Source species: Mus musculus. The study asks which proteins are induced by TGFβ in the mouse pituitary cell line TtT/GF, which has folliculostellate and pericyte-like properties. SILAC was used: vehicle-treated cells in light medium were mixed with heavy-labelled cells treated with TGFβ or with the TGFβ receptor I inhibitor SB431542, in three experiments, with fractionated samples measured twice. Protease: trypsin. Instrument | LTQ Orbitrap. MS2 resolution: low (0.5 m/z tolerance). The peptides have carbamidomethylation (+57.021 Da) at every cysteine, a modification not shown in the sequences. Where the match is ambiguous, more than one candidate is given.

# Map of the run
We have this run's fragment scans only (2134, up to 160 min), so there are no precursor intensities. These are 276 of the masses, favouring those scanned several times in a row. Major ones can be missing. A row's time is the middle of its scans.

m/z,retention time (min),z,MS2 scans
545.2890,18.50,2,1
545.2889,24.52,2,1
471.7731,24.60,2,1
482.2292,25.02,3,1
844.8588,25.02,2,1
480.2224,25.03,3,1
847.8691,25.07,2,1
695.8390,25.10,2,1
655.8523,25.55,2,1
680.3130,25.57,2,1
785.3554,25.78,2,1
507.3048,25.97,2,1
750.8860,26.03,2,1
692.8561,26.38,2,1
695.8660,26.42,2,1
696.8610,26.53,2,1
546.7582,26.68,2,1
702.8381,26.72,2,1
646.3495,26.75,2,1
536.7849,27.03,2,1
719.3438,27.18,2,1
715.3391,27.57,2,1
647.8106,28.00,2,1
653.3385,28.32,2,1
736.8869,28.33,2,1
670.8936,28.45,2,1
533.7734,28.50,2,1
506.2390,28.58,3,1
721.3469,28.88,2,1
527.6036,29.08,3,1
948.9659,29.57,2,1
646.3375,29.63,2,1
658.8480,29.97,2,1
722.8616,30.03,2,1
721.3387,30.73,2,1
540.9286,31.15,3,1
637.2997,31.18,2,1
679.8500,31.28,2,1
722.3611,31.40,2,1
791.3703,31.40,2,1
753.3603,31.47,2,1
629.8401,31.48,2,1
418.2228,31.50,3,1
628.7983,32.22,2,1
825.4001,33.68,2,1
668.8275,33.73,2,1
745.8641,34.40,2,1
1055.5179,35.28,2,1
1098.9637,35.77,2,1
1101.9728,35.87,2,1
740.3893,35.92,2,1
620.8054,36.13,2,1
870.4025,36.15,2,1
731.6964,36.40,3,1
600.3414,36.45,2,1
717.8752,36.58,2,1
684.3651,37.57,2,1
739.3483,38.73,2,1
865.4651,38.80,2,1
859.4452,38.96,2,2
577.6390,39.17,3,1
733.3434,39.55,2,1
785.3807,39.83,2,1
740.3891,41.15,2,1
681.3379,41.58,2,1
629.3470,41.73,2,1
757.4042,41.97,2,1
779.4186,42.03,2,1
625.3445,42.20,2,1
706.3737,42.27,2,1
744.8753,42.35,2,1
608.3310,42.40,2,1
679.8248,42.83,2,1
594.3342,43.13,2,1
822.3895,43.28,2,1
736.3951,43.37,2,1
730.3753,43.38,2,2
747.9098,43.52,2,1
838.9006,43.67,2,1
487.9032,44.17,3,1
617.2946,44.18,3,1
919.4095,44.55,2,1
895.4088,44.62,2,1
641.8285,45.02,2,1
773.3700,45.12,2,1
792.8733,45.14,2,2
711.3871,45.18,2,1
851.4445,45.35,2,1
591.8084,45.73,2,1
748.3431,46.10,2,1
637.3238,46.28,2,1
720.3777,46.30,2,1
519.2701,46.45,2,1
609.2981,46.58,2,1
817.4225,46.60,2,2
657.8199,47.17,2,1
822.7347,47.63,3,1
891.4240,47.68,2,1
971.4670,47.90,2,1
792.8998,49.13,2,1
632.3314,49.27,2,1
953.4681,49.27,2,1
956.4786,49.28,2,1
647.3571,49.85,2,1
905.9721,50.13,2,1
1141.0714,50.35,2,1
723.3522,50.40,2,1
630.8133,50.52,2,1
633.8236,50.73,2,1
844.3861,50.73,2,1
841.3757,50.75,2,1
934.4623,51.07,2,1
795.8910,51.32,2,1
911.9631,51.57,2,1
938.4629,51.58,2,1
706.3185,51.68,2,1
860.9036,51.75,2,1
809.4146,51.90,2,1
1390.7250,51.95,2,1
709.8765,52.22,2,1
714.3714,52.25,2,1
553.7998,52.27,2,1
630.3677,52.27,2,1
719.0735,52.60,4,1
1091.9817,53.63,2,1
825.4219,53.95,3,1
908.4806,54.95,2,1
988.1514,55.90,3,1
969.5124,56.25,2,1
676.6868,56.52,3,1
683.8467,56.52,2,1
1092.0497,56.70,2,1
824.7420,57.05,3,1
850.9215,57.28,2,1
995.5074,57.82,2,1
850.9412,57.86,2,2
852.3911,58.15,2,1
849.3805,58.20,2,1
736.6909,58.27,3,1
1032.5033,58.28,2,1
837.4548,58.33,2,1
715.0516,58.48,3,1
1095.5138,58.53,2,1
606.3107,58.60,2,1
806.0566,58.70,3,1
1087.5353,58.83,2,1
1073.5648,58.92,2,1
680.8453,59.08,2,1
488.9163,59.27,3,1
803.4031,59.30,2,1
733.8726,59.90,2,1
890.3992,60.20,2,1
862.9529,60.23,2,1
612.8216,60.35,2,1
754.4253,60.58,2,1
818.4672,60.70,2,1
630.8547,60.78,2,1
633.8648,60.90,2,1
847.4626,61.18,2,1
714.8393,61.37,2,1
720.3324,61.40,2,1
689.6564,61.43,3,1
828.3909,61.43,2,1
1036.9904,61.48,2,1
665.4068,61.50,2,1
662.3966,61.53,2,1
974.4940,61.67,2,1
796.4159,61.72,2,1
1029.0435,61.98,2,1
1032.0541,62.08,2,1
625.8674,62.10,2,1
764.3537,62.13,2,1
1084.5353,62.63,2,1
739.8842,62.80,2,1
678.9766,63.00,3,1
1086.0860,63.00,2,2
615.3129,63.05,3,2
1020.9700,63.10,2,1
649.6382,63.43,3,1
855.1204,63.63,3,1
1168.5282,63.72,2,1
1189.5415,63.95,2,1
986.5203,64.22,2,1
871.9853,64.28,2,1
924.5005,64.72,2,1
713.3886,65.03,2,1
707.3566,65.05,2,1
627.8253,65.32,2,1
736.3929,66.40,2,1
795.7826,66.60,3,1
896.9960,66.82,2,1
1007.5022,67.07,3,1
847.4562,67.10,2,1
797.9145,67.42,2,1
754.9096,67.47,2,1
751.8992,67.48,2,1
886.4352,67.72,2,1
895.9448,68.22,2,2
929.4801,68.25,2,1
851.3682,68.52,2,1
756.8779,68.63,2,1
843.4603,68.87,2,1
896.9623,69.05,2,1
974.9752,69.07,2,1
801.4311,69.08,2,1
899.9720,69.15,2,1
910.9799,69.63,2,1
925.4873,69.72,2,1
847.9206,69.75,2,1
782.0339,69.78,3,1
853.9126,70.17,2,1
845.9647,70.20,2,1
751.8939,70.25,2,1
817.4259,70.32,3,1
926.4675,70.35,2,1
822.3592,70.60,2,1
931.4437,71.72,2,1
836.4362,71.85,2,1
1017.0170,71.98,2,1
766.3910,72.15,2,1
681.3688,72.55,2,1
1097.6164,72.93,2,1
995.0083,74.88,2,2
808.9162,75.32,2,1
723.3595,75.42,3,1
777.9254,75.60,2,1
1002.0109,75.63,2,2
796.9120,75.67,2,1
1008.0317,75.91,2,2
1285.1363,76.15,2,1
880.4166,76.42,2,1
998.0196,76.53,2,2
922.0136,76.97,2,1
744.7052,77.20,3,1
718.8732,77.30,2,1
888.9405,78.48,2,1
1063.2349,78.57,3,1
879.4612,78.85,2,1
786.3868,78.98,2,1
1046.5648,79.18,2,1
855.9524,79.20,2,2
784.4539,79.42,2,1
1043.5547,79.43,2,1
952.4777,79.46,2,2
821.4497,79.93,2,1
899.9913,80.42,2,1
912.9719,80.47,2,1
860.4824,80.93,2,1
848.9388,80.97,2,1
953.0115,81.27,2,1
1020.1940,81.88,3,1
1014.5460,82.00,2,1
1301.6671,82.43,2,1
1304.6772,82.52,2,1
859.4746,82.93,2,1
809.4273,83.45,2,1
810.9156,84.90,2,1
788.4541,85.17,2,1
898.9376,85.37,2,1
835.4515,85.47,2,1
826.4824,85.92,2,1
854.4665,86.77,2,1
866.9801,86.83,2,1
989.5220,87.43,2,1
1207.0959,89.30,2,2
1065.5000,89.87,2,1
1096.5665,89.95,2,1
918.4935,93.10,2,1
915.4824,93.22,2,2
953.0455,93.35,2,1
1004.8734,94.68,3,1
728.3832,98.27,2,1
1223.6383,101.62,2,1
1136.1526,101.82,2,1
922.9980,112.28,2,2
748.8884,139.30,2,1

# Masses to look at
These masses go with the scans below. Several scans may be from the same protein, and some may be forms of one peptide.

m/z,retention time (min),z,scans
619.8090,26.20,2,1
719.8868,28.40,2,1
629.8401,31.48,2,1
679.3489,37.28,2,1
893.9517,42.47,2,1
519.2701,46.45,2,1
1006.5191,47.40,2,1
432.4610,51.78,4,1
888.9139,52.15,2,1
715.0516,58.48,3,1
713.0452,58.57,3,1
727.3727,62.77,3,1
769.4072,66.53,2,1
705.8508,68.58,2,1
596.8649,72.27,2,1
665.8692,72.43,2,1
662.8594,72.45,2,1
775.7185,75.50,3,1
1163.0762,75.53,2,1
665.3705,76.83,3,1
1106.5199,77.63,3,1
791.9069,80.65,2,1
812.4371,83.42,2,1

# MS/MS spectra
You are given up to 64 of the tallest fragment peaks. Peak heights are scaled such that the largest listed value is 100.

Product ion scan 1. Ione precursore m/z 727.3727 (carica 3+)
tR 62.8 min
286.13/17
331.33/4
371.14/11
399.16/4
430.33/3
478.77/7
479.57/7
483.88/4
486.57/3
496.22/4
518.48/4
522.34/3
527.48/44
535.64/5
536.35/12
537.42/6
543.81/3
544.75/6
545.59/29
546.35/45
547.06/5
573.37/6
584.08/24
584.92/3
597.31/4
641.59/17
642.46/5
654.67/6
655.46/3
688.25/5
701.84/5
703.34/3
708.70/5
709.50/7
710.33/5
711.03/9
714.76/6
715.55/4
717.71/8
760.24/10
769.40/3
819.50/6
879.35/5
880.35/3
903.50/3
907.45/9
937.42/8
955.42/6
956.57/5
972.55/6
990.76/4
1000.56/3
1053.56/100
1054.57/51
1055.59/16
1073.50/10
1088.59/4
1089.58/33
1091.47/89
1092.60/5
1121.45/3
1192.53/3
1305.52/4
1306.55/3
Ions assigned:
496.22: y4
597.31: y5
760.24: y6
907.45: y7
1091.47: y9
546.35: y9(2+)
331.33: b3
430.33: b4
903.50: b8
1089.58: b10
545.59: b10(2+)
711.03: b13(2+)
1000.56: b18(2+)
1073.50: y9-18
972.55: b9-18
536.35: b10-18(2+)
1092.60: y9 isotope
Best candidate: K(+6.02)PVVDCVVSVPSFYTDAER(+6.02), probability 99%

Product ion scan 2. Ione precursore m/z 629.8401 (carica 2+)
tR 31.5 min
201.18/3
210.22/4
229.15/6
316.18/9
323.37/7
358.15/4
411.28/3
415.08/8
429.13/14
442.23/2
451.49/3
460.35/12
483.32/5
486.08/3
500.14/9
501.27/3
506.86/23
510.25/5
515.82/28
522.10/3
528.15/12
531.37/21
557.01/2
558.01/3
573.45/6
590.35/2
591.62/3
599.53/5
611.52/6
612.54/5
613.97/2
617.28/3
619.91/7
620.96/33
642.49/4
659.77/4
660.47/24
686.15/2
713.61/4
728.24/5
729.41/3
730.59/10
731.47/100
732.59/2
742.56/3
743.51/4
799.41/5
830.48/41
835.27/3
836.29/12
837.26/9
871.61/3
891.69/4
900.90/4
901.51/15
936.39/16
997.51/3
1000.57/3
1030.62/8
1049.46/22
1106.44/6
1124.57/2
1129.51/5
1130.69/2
Ions assigned:
210.22: y2
323.37: y3
460.35: y4
531.37: y5
660.47: y6
731.47: y7
830.48: y8
901.51: y9
1030.62: y10
515.82: y10(2+)
573.45: y11(2+)
229.15: b2
358.15: b3
429.13: b4
528.15: b5
728.24: b7
799.41: b8
936.39: b9
1049.46: b10
1106.44: b11
642.49: y6-18
506.86: y10-18(2+)
411.28: b4-18
510.25: b5-18
201.18: a2
620.96: precursor-18(2+)
729.41: b7 isotope
732.59: y7 isotope
Best candidate: LDEAVAEAHLGK(+6.02), probability 99%

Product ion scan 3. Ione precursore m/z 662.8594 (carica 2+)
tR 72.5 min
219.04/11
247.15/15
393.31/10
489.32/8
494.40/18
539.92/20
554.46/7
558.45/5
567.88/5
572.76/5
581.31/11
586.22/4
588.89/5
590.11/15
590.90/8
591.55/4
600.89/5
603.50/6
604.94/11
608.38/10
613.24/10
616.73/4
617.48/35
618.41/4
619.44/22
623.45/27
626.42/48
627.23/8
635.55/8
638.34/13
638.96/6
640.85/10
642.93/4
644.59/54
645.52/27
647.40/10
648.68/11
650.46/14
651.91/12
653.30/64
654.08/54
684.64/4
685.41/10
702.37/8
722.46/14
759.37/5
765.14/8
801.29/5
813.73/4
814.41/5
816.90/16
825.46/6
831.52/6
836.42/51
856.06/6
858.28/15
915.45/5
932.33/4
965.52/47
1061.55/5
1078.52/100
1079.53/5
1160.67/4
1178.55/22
Ions assigned:
393.31: y3
494.40: y4
623.45: y5
722.46: y6
836.42: y7
965.52: y8
1078.52: y9
539.92: y9(2+)
613.24: y10(2+)
247.15: b2
489.32: b4
603.50: b5
702.37: b6
831.52: b7
932.33: b8
1178.55: b10
586.22: b5-17
685.41: b6-17
814.41: b7-17
915.45: b8-17
1160.67: b10-18
219.04: a2
Best candidate: VFLENVETFVK, probability 99%

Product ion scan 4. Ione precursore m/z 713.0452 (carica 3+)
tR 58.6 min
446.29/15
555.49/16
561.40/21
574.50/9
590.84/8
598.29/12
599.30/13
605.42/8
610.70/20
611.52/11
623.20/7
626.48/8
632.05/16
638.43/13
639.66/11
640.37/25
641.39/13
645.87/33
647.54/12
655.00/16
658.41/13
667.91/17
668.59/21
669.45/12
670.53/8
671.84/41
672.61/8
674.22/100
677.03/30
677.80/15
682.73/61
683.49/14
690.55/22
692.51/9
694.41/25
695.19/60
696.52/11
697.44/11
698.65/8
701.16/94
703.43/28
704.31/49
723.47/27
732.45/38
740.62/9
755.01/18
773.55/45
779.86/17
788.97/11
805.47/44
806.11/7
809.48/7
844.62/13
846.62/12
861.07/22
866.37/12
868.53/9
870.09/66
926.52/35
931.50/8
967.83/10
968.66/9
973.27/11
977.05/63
Ions assigned:
446.29: y4
561.40: y5
773.55: y7
844.62: y8
555.49: y10(2+)
655.00: y12(2+)
690.55: y13(2+)
755.01: y14(2+)
805.47: y15(2+)
870.09: y16(2+)
926.52: y17(2+)
977.05: y18(2+)
647.54: b12(2+)
682.73: b13(2+)
732.45: b14(2+)
788.97: b15(2+)
846.62: b16(2+)
931.50: b18(2+)
674.22: y6 or b13-18(2+)
Best candidate: LATLETEAAQHQAVIDGLTR, probability 99%

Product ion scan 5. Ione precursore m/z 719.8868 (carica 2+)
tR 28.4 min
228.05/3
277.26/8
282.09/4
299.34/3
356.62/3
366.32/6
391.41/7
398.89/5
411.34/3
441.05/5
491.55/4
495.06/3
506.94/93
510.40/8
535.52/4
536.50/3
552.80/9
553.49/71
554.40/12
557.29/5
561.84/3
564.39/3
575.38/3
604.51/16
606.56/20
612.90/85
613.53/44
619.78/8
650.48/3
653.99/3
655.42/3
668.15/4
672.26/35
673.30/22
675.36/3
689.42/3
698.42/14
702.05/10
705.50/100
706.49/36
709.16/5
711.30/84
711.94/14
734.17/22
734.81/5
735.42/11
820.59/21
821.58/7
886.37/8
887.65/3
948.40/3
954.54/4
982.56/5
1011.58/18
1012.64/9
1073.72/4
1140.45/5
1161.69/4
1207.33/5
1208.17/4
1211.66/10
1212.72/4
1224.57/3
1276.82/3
Ions assigned:
366.32: y3
705.50: y6
820.59: y7
954.54: y8
1011.58: y9
1211.66: y11
606.56: y11(2+)
228.05: b2
299.34: b3
734.17: b7
1073.72: b10
282.09: b3-17
411.34: b4-17
711.30: precursor-18(2+)
706.49: y6 isotope
821.58: y7 isotope
1012.64: y9 isotope
1212.72: y11 isotope
Best candidate: NIAEGK(+6.02)DPLEGQR(+6.02), probability 99%

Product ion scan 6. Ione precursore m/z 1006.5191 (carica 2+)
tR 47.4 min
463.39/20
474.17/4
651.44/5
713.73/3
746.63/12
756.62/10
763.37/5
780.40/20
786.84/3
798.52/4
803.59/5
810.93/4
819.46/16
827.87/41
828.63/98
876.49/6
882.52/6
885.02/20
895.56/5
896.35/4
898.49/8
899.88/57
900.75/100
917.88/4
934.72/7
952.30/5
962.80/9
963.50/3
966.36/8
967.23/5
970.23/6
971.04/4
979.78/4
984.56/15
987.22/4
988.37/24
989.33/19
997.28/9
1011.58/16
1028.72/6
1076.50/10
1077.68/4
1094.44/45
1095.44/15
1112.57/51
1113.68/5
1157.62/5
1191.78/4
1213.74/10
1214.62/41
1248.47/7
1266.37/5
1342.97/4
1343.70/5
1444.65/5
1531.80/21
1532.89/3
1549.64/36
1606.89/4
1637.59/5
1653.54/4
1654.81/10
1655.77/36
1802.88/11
Ions assigned:
463.39: y5
746.63: y8
803.59: y9
900.75: y10
1028.72: y11
1157.62: y12
1214.62: y13
1343.70: y14
1444.65: y15
1655.77: y17
828.63: y17(2+)
885.02: y18(2+)
798.52: b8
984.56: b10
1112.57: b11
1549.64: b16
1606.89: b17
1802.88: b19
882.52: y10-18
1011.58: y11-17
819.46: y17-18(2+)
651.44: b7-18
780.40: b8-18
966.36: b10-18
1094.44: b11-18
1191.78: b12-18
1531.80: b16-18
997.28: precursor-18(2+)
967.23: b10-18 isotope
1095.44: b11-18 isotope
1113.68: b11 isotope
Best candidate: AATLPNTEGEQPGPSVGPVGK(+6.02), probability 99%

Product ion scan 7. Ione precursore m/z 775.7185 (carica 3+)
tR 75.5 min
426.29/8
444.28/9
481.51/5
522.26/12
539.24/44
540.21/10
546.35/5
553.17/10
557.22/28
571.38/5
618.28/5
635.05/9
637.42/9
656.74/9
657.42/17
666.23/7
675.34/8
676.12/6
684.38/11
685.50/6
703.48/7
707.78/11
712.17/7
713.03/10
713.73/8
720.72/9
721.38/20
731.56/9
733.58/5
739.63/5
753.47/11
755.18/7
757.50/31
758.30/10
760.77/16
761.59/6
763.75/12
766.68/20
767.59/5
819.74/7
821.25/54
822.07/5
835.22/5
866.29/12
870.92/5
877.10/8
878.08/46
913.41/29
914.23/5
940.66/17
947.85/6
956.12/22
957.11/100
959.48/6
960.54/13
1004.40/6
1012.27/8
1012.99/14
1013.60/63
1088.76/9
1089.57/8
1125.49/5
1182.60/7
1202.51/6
Ions assigned:
721.38: y11(2+)
821.25: y13(2+)
878.08: y14(2+)
913.41: y15(2+)
957.11: y16(2+)
1013.60: y17(2+)
571.38: b6
684.38: b7
835.22: b15(2+)
1182.60: y9-17
753.47: b8-18
657.42: y5 or y10(2+)
685.50: b7 isotope
Best candidate: DALLSALSIQNYHLECNETK(+6.02), probability 90%

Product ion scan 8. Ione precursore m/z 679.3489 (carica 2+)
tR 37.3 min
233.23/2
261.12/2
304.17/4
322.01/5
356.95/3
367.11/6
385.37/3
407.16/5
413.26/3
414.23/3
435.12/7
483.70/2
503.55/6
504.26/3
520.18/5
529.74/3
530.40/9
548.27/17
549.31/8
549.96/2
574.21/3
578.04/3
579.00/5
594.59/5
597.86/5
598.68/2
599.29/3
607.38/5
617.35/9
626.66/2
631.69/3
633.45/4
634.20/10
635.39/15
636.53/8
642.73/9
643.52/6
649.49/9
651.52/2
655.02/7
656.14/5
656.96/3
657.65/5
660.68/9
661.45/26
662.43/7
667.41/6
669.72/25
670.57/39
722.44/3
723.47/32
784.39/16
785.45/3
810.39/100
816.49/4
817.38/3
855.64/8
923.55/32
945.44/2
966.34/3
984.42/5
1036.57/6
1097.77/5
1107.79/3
Ions assigned:
723.47: y6
810.39: y7
923.55: y8
1036.57: y9
597.86: y11(2+)
548.27: b5
635.39: b6
233.23: b2-18
304.17: b3-18
530.40: b5-18
617.35: b6-18
407.16: a4
607.38: a6
670.57: precursor-18(2+)
549.31: b5 isotope
636.53: b6 isotope
Best candidate: YSALLSPSEQEK(+6.02), probability 99%

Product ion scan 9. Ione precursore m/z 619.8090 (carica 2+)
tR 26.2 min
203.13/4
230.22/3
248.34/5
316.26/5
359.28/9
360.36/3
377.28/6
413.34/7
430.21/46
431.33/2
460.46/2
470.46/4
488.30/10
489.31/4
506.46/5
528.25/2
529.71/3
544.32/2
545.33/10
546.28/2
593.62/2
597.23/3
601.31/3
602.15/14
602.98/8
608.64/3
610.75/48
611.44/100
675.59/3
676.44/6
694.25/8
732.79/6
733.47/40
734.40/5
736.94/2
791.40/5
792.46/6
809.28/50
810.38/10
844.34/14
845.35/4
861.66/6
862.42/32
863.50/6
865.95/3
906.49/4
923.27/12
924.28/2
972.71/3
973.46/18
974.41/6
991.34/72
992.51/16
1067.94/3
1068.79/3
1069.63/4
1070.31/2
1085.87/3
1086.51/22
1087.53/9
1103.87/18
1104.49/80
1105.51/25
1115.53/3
Ions assigned:
316.26: y2
430.21: y3
733.47: y6
862.42: y7
991.34: y8
1104.49: y9
248.34: b2
377.28: b3
506.46: b4
694.25: b6
809.28: b7
923.27: b8
1086.51: b9
528.25: y4-17
844.34: y7-18
973.46: y8-18
230.22: b2-18
359.28: b3-18
488.30: b4-18
791.40: b7-18
792.46: b7-17
906.49: b8-17
545.33: y4 or b5-18
610.75: precursor-18(2+)
431.33: y3 isotope
734.40: y6 isotope
810.38: b7 isotope
863.50: y7 isotope
924.28: b8 isotope
992.51: y8 isotope
1087.53: b9 isotope
1105.51: y9 isotope
Best candidate: K(+6.02)LEEGMDNYK(+6.02), probability 99%

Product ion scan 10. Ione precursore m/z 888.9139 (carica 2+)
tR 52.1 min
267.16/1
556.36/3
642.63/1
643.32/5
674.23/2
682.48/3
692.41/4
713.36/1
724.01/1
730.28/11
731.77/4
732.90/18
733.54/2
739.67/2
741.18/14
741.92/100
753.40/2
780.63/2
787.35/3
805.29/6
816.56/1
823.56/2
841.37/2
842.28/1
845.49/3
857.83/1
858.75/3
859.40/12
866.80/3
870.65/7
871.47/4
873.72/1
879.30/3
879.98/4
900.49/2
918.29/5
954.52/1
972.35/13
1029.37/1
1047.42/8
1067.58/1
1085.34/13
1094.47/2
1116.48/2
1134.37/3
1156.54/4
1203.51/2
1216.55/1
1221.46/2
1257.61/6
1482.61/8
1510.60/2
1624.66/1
Ions assigned:
556.36: y4
643.32: y5
730.28: y6
859.40: y7
972.35: y8
1085.34: y9
1156.54: y10
1257.61: y11
741.92: y13(2+)
823.56: y14(2+)
692.41: b6
805.29: b7
918.29: b8
1047.42: b9
1134.37: b10
1510.60: b13
1624.66: b14
732.90: y13-18(2+)
674.23: b6-18
787.35: b7-18
900.49: b8-18
1116.48: b10-18
1203.51: b11-18
879.98: precursor-18(2+)
Best candidate: MYPQTALLESSCENK(+6.02), probability 99%

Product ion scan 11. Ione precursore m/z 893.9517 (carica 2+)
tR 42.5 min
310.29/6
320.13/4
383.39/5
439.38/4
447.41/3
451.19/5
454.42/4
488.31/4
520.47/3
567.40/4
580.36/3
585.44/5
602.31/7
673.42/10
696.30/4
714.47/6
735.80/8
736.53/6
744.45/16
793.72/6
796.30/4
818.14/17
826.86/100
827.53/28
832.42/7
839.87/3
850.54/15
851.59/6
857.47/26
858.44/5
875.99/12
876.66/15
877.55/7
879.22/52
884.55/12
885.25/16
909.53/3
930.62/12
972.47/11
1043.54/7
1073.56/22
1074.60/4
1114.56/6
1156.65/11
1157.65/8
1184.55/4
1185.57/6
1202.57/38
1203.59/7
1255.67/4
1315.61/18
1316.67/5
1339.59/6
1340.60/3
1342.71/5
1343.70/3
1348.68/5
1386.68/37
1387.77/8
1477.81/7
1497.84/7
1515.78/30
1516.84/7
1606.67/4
Ions assigned:
310.29: y2
439.38: y3
602.31: y4
673.42: y5
744.45: y6
857.47: y7
972.47: y8
1073.56: y9
1202.57: y10
1315.61: y11
1386.68: y12
1515.78: y13
826.86: y14(2+)
585.44: b5
714.47: b6
930.62: b8
1043.54: b9
1114.56: b10
1348.68: b12
1477.81: b13
1606.67: b14
1184.55: y10-18
1497.84: y13-18
818.14: y14-18(2+)
383.39: b3-18
454.42: b4-18
567.40: b5-18
885.25: precursor-18(2+)
858.44: y7 isotope
1074.60: y9 isotope
1203.59: y10 isotope
1316.67: y11 isotope
1387.77: y12 isotope
1516.84: y13 isotope
Best candidate: K(+6.02)HEAIETDIAAYEER(+6.02), probability 99%

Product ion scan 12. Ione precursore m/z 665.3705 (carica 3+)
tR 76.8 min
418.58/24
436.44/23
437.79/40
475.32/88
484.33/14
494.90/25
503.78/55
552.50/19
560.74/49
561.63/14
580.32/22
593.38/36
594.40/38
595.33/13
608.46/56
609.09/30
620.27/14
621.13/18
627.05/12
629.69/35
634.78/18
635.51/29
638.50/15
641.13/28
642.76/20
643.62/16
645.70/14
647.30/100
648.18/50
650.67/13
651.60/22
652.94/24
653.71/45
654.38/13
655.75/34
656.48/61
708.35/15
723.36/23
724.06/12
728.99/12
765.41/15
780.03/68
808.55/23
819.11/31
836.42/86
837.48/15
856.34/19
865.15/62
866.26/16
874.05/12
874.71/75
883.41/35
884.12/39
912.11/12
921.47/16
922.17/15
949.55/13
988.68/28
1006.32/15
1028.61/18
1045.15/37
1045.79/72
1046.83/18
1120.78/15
Ions assigned:
436.44: y4
874.71: y8
988.68: y9
1045.79: y10
580.32: y11(2+)
708.35: b7
765.41: b8
836.42: b9
949.55: b10
475.32: b10(2+)
503.78: b11(2+)
560.74: b12(2+)
723.36: b15(2+)
780.03: b16(2+)
808.55: b17(2+)
921.47: b19(2+)
494.90: b11-18(2+) or y9(2+)
837.48: b9 isotope
1046.83: y10 isotope
Best candidate: HEAGEALGAIGNPEVLGLLK(+6.02), probability 99%

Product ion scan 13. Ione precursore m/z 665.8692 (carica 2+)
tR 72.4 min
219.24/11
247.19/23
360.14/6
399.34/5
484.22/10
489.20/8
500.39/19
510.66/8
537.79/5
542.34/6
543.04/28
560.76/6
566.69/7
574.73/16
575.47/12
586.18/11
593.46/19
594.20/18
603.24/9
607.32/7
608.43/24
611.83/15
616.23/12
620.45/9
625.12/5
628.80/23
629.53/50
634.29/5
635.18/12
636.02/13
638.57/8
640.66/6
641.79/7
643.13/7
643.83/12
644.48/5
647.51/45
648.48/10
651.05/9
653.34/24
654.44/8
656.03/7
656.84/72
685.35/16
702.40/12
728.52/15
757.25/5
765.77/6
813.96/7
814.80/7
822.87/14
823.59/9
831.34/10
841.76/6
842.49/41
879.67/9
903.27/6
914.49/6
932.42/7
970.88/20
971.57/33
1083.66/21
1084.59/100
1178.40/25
Compared with scan 3, the neutral mass is about 6.02 Da heavier. The peaks in common include that scan's b2, b4, b5, b6, b7 and b8. Moved by the same mass: scan 3's y3 to 399.34, y4 to 500.39, y5 to 629.53, y6 to 728.52, y7 to 842.49.
Ions assigned:
399.34: y3
500.39: y4
629.53: y5
728.52: y6
842.49: y7
971.57: y8
1084.59: y9
543.04: y9(2+)
247.19: b2
360.14: b3
489.20: b4
603.24: b5
702.40: b6
831.34: b7
932.42: b8
607.32: y10-18(2+)
685.35: b6-17
914.49: b8-18
219.24: a2
656.84: precursor-18(2+)
Best candidate: VFLENVETFVK(+6.02), probability 99%

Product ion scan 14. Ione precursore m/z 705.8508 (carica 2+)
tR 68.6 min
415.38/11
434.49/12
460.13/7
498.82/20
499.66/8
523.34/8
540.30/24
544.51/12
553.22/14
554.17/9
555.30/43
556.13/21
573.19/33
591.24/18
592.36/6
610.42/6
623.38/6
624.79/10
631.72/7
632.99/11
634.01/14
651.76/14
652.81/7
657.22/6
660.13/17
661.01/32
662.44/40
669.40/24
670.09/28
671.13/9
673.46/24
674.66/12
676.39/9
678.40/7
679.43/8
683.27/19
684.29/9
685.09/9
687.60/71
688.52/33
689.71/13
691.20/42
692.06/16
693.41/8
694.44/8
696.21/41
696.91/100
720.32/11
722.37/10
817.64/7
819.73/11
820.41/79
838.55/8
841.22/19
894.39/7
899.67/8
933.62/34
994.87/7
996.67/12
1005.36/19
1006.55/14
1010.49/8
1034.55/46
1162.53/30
Ions assigned:
415.38: y3
673.46: y5
820.41: y6
933.62: y7
1034.55: y8
553.22: y9(2+)
1162.53: y10
591.24: b6
996.67: b9
623.38: y11-18(2+)
460.13: b5-18
720.32: b7-18
544.51: y4 or y9-18(2+)
696.91: precursor-18(2+)
592.36: b6 isotope
674.66: y5 isotope
Best candidate: FTGATIFEEYAR(+6.02), probability 99%

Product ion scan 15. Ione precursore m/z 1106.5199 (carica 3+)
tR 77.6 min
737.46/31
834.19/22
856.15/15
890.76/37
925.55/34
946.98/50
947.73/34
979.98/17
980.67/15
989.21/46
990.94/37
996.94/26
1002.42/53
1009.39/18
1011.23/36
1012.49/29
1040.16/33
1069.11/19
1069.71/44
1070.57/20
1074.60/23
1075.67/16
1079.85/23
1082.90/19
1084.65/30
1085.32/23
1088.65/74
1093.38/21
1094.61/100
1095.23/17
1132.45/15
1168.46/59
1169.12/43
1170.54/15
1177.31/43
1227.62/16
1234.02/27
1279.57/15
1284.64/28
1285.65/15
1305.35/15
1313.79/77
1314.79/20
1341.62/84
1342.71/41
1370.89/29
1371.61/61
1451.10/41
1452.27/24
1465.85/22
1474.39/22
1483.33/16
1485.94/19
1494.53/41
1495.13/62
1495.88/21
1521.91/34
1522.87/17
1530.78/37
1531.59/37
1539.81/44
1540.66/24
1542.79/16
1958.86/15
Ions assigned:
737.46: y7
925.55: y9
1012.49: y10
1069.71: y11
1170.54: y12
1227.62: y13
1284.64: y14
1341.62: y15
890.76: y19(2+)
946.98: y20(2+)
1011.23: y21(2+)
1084.65: y22(2+)
1177.31: y24(2+)
1234.02: y25(2+)
1313.79: y26(2+)
1371.61: y27(2+)
1451.10: y28(2+)
1495.13: y29(2+)
996.94: y29(3+)
1040.16: y30(3+)
1093.38: b9
989.21: b17(2+)
1074.60: b20(2+)
1483.33: b29(2+)
1539.81: b30(2+)
1485.94: y29-18(2+)
834.19: b7-18
1132.45: b10-18
1279.57: b11-18
1958.86: b17-18
979.98: b17-18(2+)
1474.39: b29-18(2+)
1070.57: y11 isotope
1285.65: y14 isotope
1342.71: y15 isotope
Best candidate: EAESCDCLQGFQLTHSLGGGTGSGMGTLLISK(+6.02), probability 99%

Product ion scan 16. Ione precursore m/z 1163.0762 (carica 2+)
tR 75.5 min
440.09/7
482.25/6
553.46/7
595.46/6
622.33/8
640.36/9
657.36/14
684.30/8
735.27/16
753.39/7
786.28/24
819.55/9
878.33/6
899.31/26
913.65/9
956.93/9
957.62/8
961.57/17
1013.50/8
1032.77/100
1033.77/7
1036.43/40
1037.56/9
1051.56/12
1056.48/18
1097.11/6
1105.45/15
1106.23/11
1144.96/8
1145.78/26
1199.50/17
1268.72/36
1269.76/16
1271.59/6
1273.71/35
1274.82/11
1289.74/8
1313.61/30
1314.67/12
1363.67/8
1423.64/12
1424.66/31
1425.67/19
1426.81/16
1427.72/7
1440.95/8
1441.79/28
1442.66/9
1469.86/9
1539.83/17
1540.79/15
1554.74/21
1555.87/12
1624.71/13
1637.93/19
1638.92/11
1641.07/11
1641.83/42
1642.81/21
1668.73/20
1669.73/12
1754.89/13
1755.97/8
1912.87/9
The same neutral mass as scan 7, in a different charge state and at about the same time. The peaks in common include that scan's b7, y14(2+), y15(2+), y16(2+) and y17(2+).
Ions assigned:
657.36: y5
786.28: y6
899.31: y7
1036.43: y8
1199.50: y9
1313.61: y10
1441.79: y11
1554.74: y12
1641.83: y13
1754.89: y14
878.33: y14(2+)
913.65: y15(2+)
1912.87: y16
956.93: y16(2+)
1013.50: y17(2+)
1105.45: y19(2+)
684.30: b7
1289.74: b12
1539.83: b14
1668.73: b15
640.36: y5-17
1423.64: y11-18
1424.66: y11-17
1624.71: y13-17
482.25: b5-18
553.46: b6-18
753.39: b8-18
1271.59: b12-18
1037.56: y8 isotope
1314.67: y10 isotope
1425.67: y11-17 isotope
1442.66: y11 isotope
1540.79: b14 isotope
1555.87: y12 isotope
1642.81: y13 isotope
1669.73: b15 isotope
1755.97: y14 isotope
Best candidate: DALLSALSIQNYHLECNETK(+6.02), probability 99%

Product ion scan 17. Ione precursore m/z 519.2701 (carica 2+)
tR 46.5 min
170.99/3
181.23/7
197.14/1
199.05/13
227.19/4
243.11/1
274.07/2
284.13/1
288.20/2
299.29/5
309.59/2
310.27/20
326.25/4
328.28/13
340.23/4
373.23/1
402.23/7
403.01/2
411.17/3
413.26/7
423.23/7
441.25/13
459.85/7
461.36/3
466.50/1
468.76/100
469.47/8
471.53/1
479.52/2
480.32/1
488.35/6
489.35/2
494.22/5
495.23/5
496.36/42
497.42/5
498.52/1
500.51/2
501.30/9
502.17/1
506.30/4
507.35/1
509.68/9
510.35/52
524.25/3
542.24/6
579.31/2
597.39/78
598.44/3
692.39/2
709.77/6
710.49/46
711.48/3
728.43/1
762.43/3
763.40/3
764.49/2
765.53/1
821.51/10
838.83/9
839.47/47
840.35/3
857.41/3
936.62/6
Ions assigned:
496.36: y3
597.39: y4
299.29: y4(2+)
710.49: y5
839.47: y6
936.62: y7
468.76: y7(2+)
199.05: b2
328.28: b3
441.25: b4
542.24: b5
728.43: b6
857.41: b7
579.31: y4-18
692.39: y5-18
821.51: y6-18
423.23: b4-18
524.25: b5-18
310.27: y2 or b3-18
510.35: precursor-18(2+)
497.42: y3 isotope
598.44: y4 isotope
711.48: y5 isotope
840.35: y6 isotope
Best candidate: TPELTWER(+6.02), probability 99%

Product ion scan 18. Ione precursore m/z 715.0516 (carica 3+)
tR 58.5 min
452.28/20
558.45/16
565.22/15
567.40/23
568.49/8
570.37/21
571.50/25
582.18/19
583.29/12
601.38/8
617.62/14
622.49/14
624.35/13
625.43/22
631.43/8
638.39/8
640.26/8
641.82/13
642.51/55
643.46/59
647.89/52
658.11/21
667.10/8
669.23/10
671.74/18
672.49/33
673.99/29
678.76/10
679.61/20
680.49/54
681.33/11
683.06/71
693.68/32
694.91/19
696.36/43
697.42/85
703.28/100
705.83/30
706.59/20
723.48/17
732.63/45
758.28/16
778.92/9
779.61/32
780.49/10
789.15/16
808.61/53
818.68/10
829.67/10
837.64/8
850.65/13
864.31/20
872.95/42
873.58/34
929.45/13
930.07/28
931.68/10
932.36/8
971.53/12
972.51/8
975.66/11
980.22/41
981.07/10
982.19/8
Against scan 4, the neutral mass is about 6.02 Da heavier. The peaks in common include scan 4's b13(2+), b14(2+), b15(2+) and b18(2+). Moved by the same mass, divided by the ion's charge: that scan's y4 to 452.28, y5 to 567.40, y7 to 779.61, y8 to 850.65, y10(2+) to 558.45.
Ions assigned:
452.28: y4
567.40: y5
680.49: y6
779.61: y7
850.65: y8
558.45: y10(2+)
622.49: y11(2+)
658.11: y12(2+)
693.68: y13(2+)
808.61: y15(2+)
872.95: y16(2+)
980.22: y18(2+)
683.06: b13(2+)
732.63: b14(2+)
789.15: b15(2+)
931.68: b18(2+)
837.64: b16-18(2+)
758.28: y14(2+) or b7
568.49: y5 isotope
681.33: y6 isotope
780.49: y7 isotope
Best candidate: LATLETEAAQHQAVIDGLTR(+6.02), probability 99%

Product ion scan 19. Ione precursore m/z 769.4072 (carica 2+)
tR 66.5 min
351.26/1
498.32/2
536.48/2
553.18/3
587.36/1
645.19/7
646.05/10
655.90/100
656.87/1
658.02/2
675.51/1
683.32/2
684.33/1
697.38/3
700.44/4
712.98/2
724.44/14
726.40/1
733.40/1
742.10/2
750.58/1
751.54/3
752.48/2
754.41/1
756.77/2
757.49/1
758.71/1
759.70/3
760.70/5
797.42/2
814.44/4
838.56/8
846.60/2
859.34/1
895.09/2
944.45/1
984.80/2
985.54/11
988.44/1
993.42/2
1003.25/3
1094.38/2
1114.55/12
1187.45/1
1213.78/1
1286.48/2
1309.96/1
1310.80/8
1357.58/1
Ions assigned:
351.26: y3
498.32: y4
724.44: y6
838.56: y7
985.54: y8
1114.55: y9
1310.80: y11
655.90: y11(2+)
553.18: b5
700.44: b6
814.44: b7
536.48: b5-17
683.32: b6-17
797.42: b7-17
684.33: b6-17 isotope
Best candidate: INPVEFNPEFVAR(+6.02), probability 99%

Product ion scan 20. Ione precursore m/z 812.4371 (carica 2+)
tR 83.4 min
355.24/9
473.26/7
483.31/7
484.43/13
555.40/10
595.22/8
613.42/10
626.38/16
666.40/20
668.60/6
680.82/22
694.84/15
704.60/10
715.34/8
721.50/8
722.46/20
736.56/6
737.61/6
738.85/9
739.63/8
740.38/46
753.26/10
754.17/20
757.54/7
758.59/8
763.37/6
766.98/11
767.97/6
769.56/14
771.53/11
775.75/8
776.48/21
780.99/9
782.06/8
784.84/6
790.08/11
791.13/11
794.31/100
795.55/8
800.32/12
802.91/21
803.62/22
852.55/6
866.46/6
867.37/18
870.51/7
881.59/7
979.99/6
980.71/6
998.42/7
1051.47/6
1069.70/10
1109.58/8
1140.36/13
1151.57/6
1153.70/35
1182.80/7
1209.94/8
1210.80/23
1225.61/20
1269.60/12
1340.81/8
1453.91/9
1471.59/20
Ions assigned:
355.24: y3
484.43: y4
754.17: y7
867.37: y8
1109.58: y10
1210.80: y11
757.54: b8
870.51: b9
998.42: b10
1069.70: b11
1140.36: b12
1269.60: b13
1340.81: b14
1471.59: b15
852.55: b9-18
1051.47: b11-18
555.40: y5 or y10(2+)
626.38: y6 or b7-18
1453.91: y14 or b15-18
803.62: precursor-18(2+)
Best candidate: VAGSVTELIQAAEAMK(+6.02), probability 99%

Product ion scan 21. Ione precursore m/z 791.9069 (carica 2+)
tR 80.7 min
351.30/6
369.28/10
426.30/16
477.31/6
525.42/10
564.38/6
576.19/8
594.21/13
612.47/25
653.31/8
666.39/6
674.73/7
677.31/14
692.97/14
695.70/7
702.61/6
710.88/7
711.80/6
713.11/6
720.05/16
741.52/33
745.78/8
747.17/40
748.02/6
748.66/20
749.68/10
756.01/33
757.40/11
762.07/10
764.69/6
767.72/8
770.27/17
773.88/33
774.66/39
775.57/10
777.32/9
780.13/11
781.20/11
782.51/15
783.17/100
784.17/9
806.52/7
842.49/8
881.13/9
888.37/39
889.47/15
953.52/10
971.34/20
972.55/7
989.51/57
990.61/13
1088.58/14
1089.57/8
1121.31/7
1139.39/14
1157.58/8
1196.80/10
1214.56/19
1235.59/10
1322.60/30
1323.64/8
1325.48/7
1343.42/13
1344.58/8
Ions assigned:
369.28: y3
426.30: y4
525.42: y5
612.47: y6
741.52: y7
888.37: y8
989.51: y9
1088.58: y10
1235.59: y11
1322.60: y12
594.21: b5
842.49: b7
971.34: b8
1157.58: b10
1214.56: b11
1343.42: b12
351.30: y3-18
477.31: b4-18
576.19: b5-18
677.31: b6-18
953.52: b8-18
1139.39: b10-18
1325.48: b12-18
783.17: precursor-18(2+)
889.47: y8 isotope
990.61: y9 isotope
1089.57: y10 isotope
1323.64: y12 isotope
1344.58: b12 isotope
Best candidate: LFSFVTFESVGESK(+6.02), probability 99%

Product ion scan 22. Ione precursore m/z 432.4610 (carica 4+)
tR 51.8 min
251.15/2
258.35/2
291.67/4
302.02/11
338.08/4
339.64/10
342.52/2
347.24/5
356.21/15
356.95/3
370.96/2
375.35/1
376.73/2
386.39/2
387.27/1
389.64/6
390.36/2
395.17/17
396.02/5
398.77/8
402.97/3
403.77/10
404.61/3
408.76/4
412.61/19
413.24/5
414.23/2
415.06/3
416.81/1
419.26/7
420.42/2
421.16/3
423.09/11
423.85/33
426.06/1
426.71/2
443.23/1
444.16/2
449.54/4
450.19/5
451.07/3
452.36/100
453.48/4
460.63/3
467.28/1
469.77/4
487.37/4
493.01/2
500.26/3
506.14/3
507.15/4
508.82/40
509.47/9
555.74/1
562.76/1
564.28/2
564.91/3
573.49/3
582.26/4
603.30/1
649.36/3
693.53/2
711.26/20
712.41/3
Ions assigned:
395.17: y6(2+)
452.36: y7(2+)
508.82: y8(2+)
339.64: y8(3+)
582.26: b5
711.26: b6
356.21: b6(2+)
412.61: b7(2+)
403.77: b7-18(2+)
302.02: y7(3+) or y5(2+)
712.41: b6 isotope
Best candidate: LHTDDELNWLDHGR(+6.02), probability 99%

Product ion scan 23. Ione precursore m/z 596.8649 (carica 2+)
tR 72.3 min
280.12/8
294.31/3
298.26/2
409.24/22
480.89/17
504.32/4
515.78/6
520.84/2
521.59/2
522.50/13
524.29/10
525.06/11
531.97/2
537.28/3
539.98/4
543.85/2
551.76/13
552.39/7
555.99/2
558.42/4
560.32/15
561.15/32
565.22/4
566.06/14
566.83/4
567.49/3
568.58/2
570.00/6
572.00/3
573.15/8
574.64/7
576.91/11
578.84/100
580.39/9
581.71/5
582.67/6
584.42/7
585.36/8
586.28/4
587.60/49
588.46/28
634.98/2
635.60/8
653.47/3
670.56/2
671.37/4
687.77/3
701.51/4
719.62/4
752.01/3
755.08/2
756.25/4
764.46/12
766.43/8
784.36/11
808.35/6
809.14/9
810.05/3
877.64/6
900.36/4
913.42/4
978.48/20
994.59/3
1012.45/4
Ions assigned:
280.12: y2
409.24: y3
522.50: y4
635.60: y5
764.46: y6
877.64: y7
978.48: y8
558.42: b5
671.37: b6
784.36: b7
913.42: b8
1012.45: b9
504.32: y4-18
480.89: y8-18(2+)
298.26: b3-18
653.47: b6-18
766.43: b7-18
994.59: b9-18
587.60: precursor-18(2+)
Best candidate: LTTLELLEVR(+6.02), probability 99%

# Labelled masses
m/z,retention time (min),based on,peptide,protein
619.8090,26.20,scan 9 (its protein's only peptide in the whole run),K(+6.02)LEEGMDNYK(+6.02),Gsto1 (rests on one peptide)
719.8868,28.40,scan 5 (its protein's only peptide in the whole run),NIAEGK(+6.02)DPLEGQR(+6.02),Aip (rests on one peptide)
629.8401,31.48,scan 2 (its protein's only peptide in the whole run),LDEAVAEAHLGK(+6.02),Ahcy (rests on one peptide)
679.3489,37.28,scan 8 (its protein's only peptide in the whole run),YSALLSPSEQEK(+6.02),Acap2 (rests on one peptide)
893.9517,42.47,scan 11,K(+6.02)HEAIETDIAAYEER(+6.02),Sptbn1
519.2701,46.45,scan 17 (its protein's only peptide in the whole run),TPELTWER(+6.02),Ahcyl2 (or a close relative) (rests on one peptide)
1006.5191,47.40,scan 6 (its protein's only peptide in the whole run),AATLPNTEGEQPGPSVGPVGK(+6.02),Nosip (rests on one peptide)
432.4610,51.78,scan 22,LHTDDELNWLDHGR(+6.02),Tln1
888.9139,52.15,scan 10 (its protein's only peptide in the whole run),MYPQTALLESSCENK(+6.02),Matn2 (rests on one peptide)
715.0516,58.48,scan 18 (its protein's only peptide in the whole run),LATLETEAAQHQAVIDGLTR(+6.02),Ppp1r21 (rests on one peptide)
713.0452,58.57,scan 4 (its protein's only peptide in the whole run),LATLETEAAQHQAVIDGLTR,Ppp1r21 (rests on one peptide)
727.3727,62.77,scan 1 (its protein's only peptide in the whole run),K(+6.02)PVVDCVVSVPSFYTDAER(+6.02),Hspa4 (rests on one peptide)
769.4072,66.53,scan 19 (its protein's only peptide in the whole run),INPVEFNPEFVAR(+6.02),Trmt112 (rests on one peptide)
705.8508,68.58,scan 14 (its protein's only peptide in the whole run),FTGATIFEEYAR(+6.02),Edem3 (rests on one peptide)
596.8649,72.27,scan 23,LTTLELLEVR(+6.02),Sptbn1
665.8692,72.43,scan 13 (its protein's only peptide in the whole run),VFLENVETFVK(+6.02),Elp1 (rests on one peptide)
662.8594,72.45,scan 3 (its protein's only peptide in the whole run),VFLENVETFVK,Elp1 (rests on one peptide)
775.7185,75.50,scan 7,DALLSALSIQNYHLECNETK(+6.02),Sptbn1
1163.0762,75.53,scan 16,DALLSALSIQNYHLECNETK(+6.02),Sptbn1
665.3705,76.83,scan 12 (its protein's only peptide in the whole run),HEAGEALGAIGNPEVLGLLK(+6.02),Dohh (rests on one peptide)
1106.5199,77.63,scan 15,EAESCDCLQGFQLTHSLGGGTGSGMGTLLISK(+6.02),Tubb4b (or a close relative)
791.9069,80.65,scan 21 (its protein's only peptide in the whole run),LFSFVTFESVGESK(+6.02),Xpo5 (rests on one peptide)
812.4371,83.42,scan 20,VAGSVTELIQAAEAMK(+6.02),Tln1

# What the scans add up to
- Scans 7, 11, 16 and 23: 3 peptides of Spectrin beta chain, non-erythrocytic 1 (Sptbn1, Q62261). These scans cover residues 463-477, 949-968 and 2079-2088 of its 2363 residues.
- Scans 20 and 22: 2 peptides of Talin-1 (Tln1, P26039). These scans cover residues 165-178 and 2276-2291 of its 2541 residues.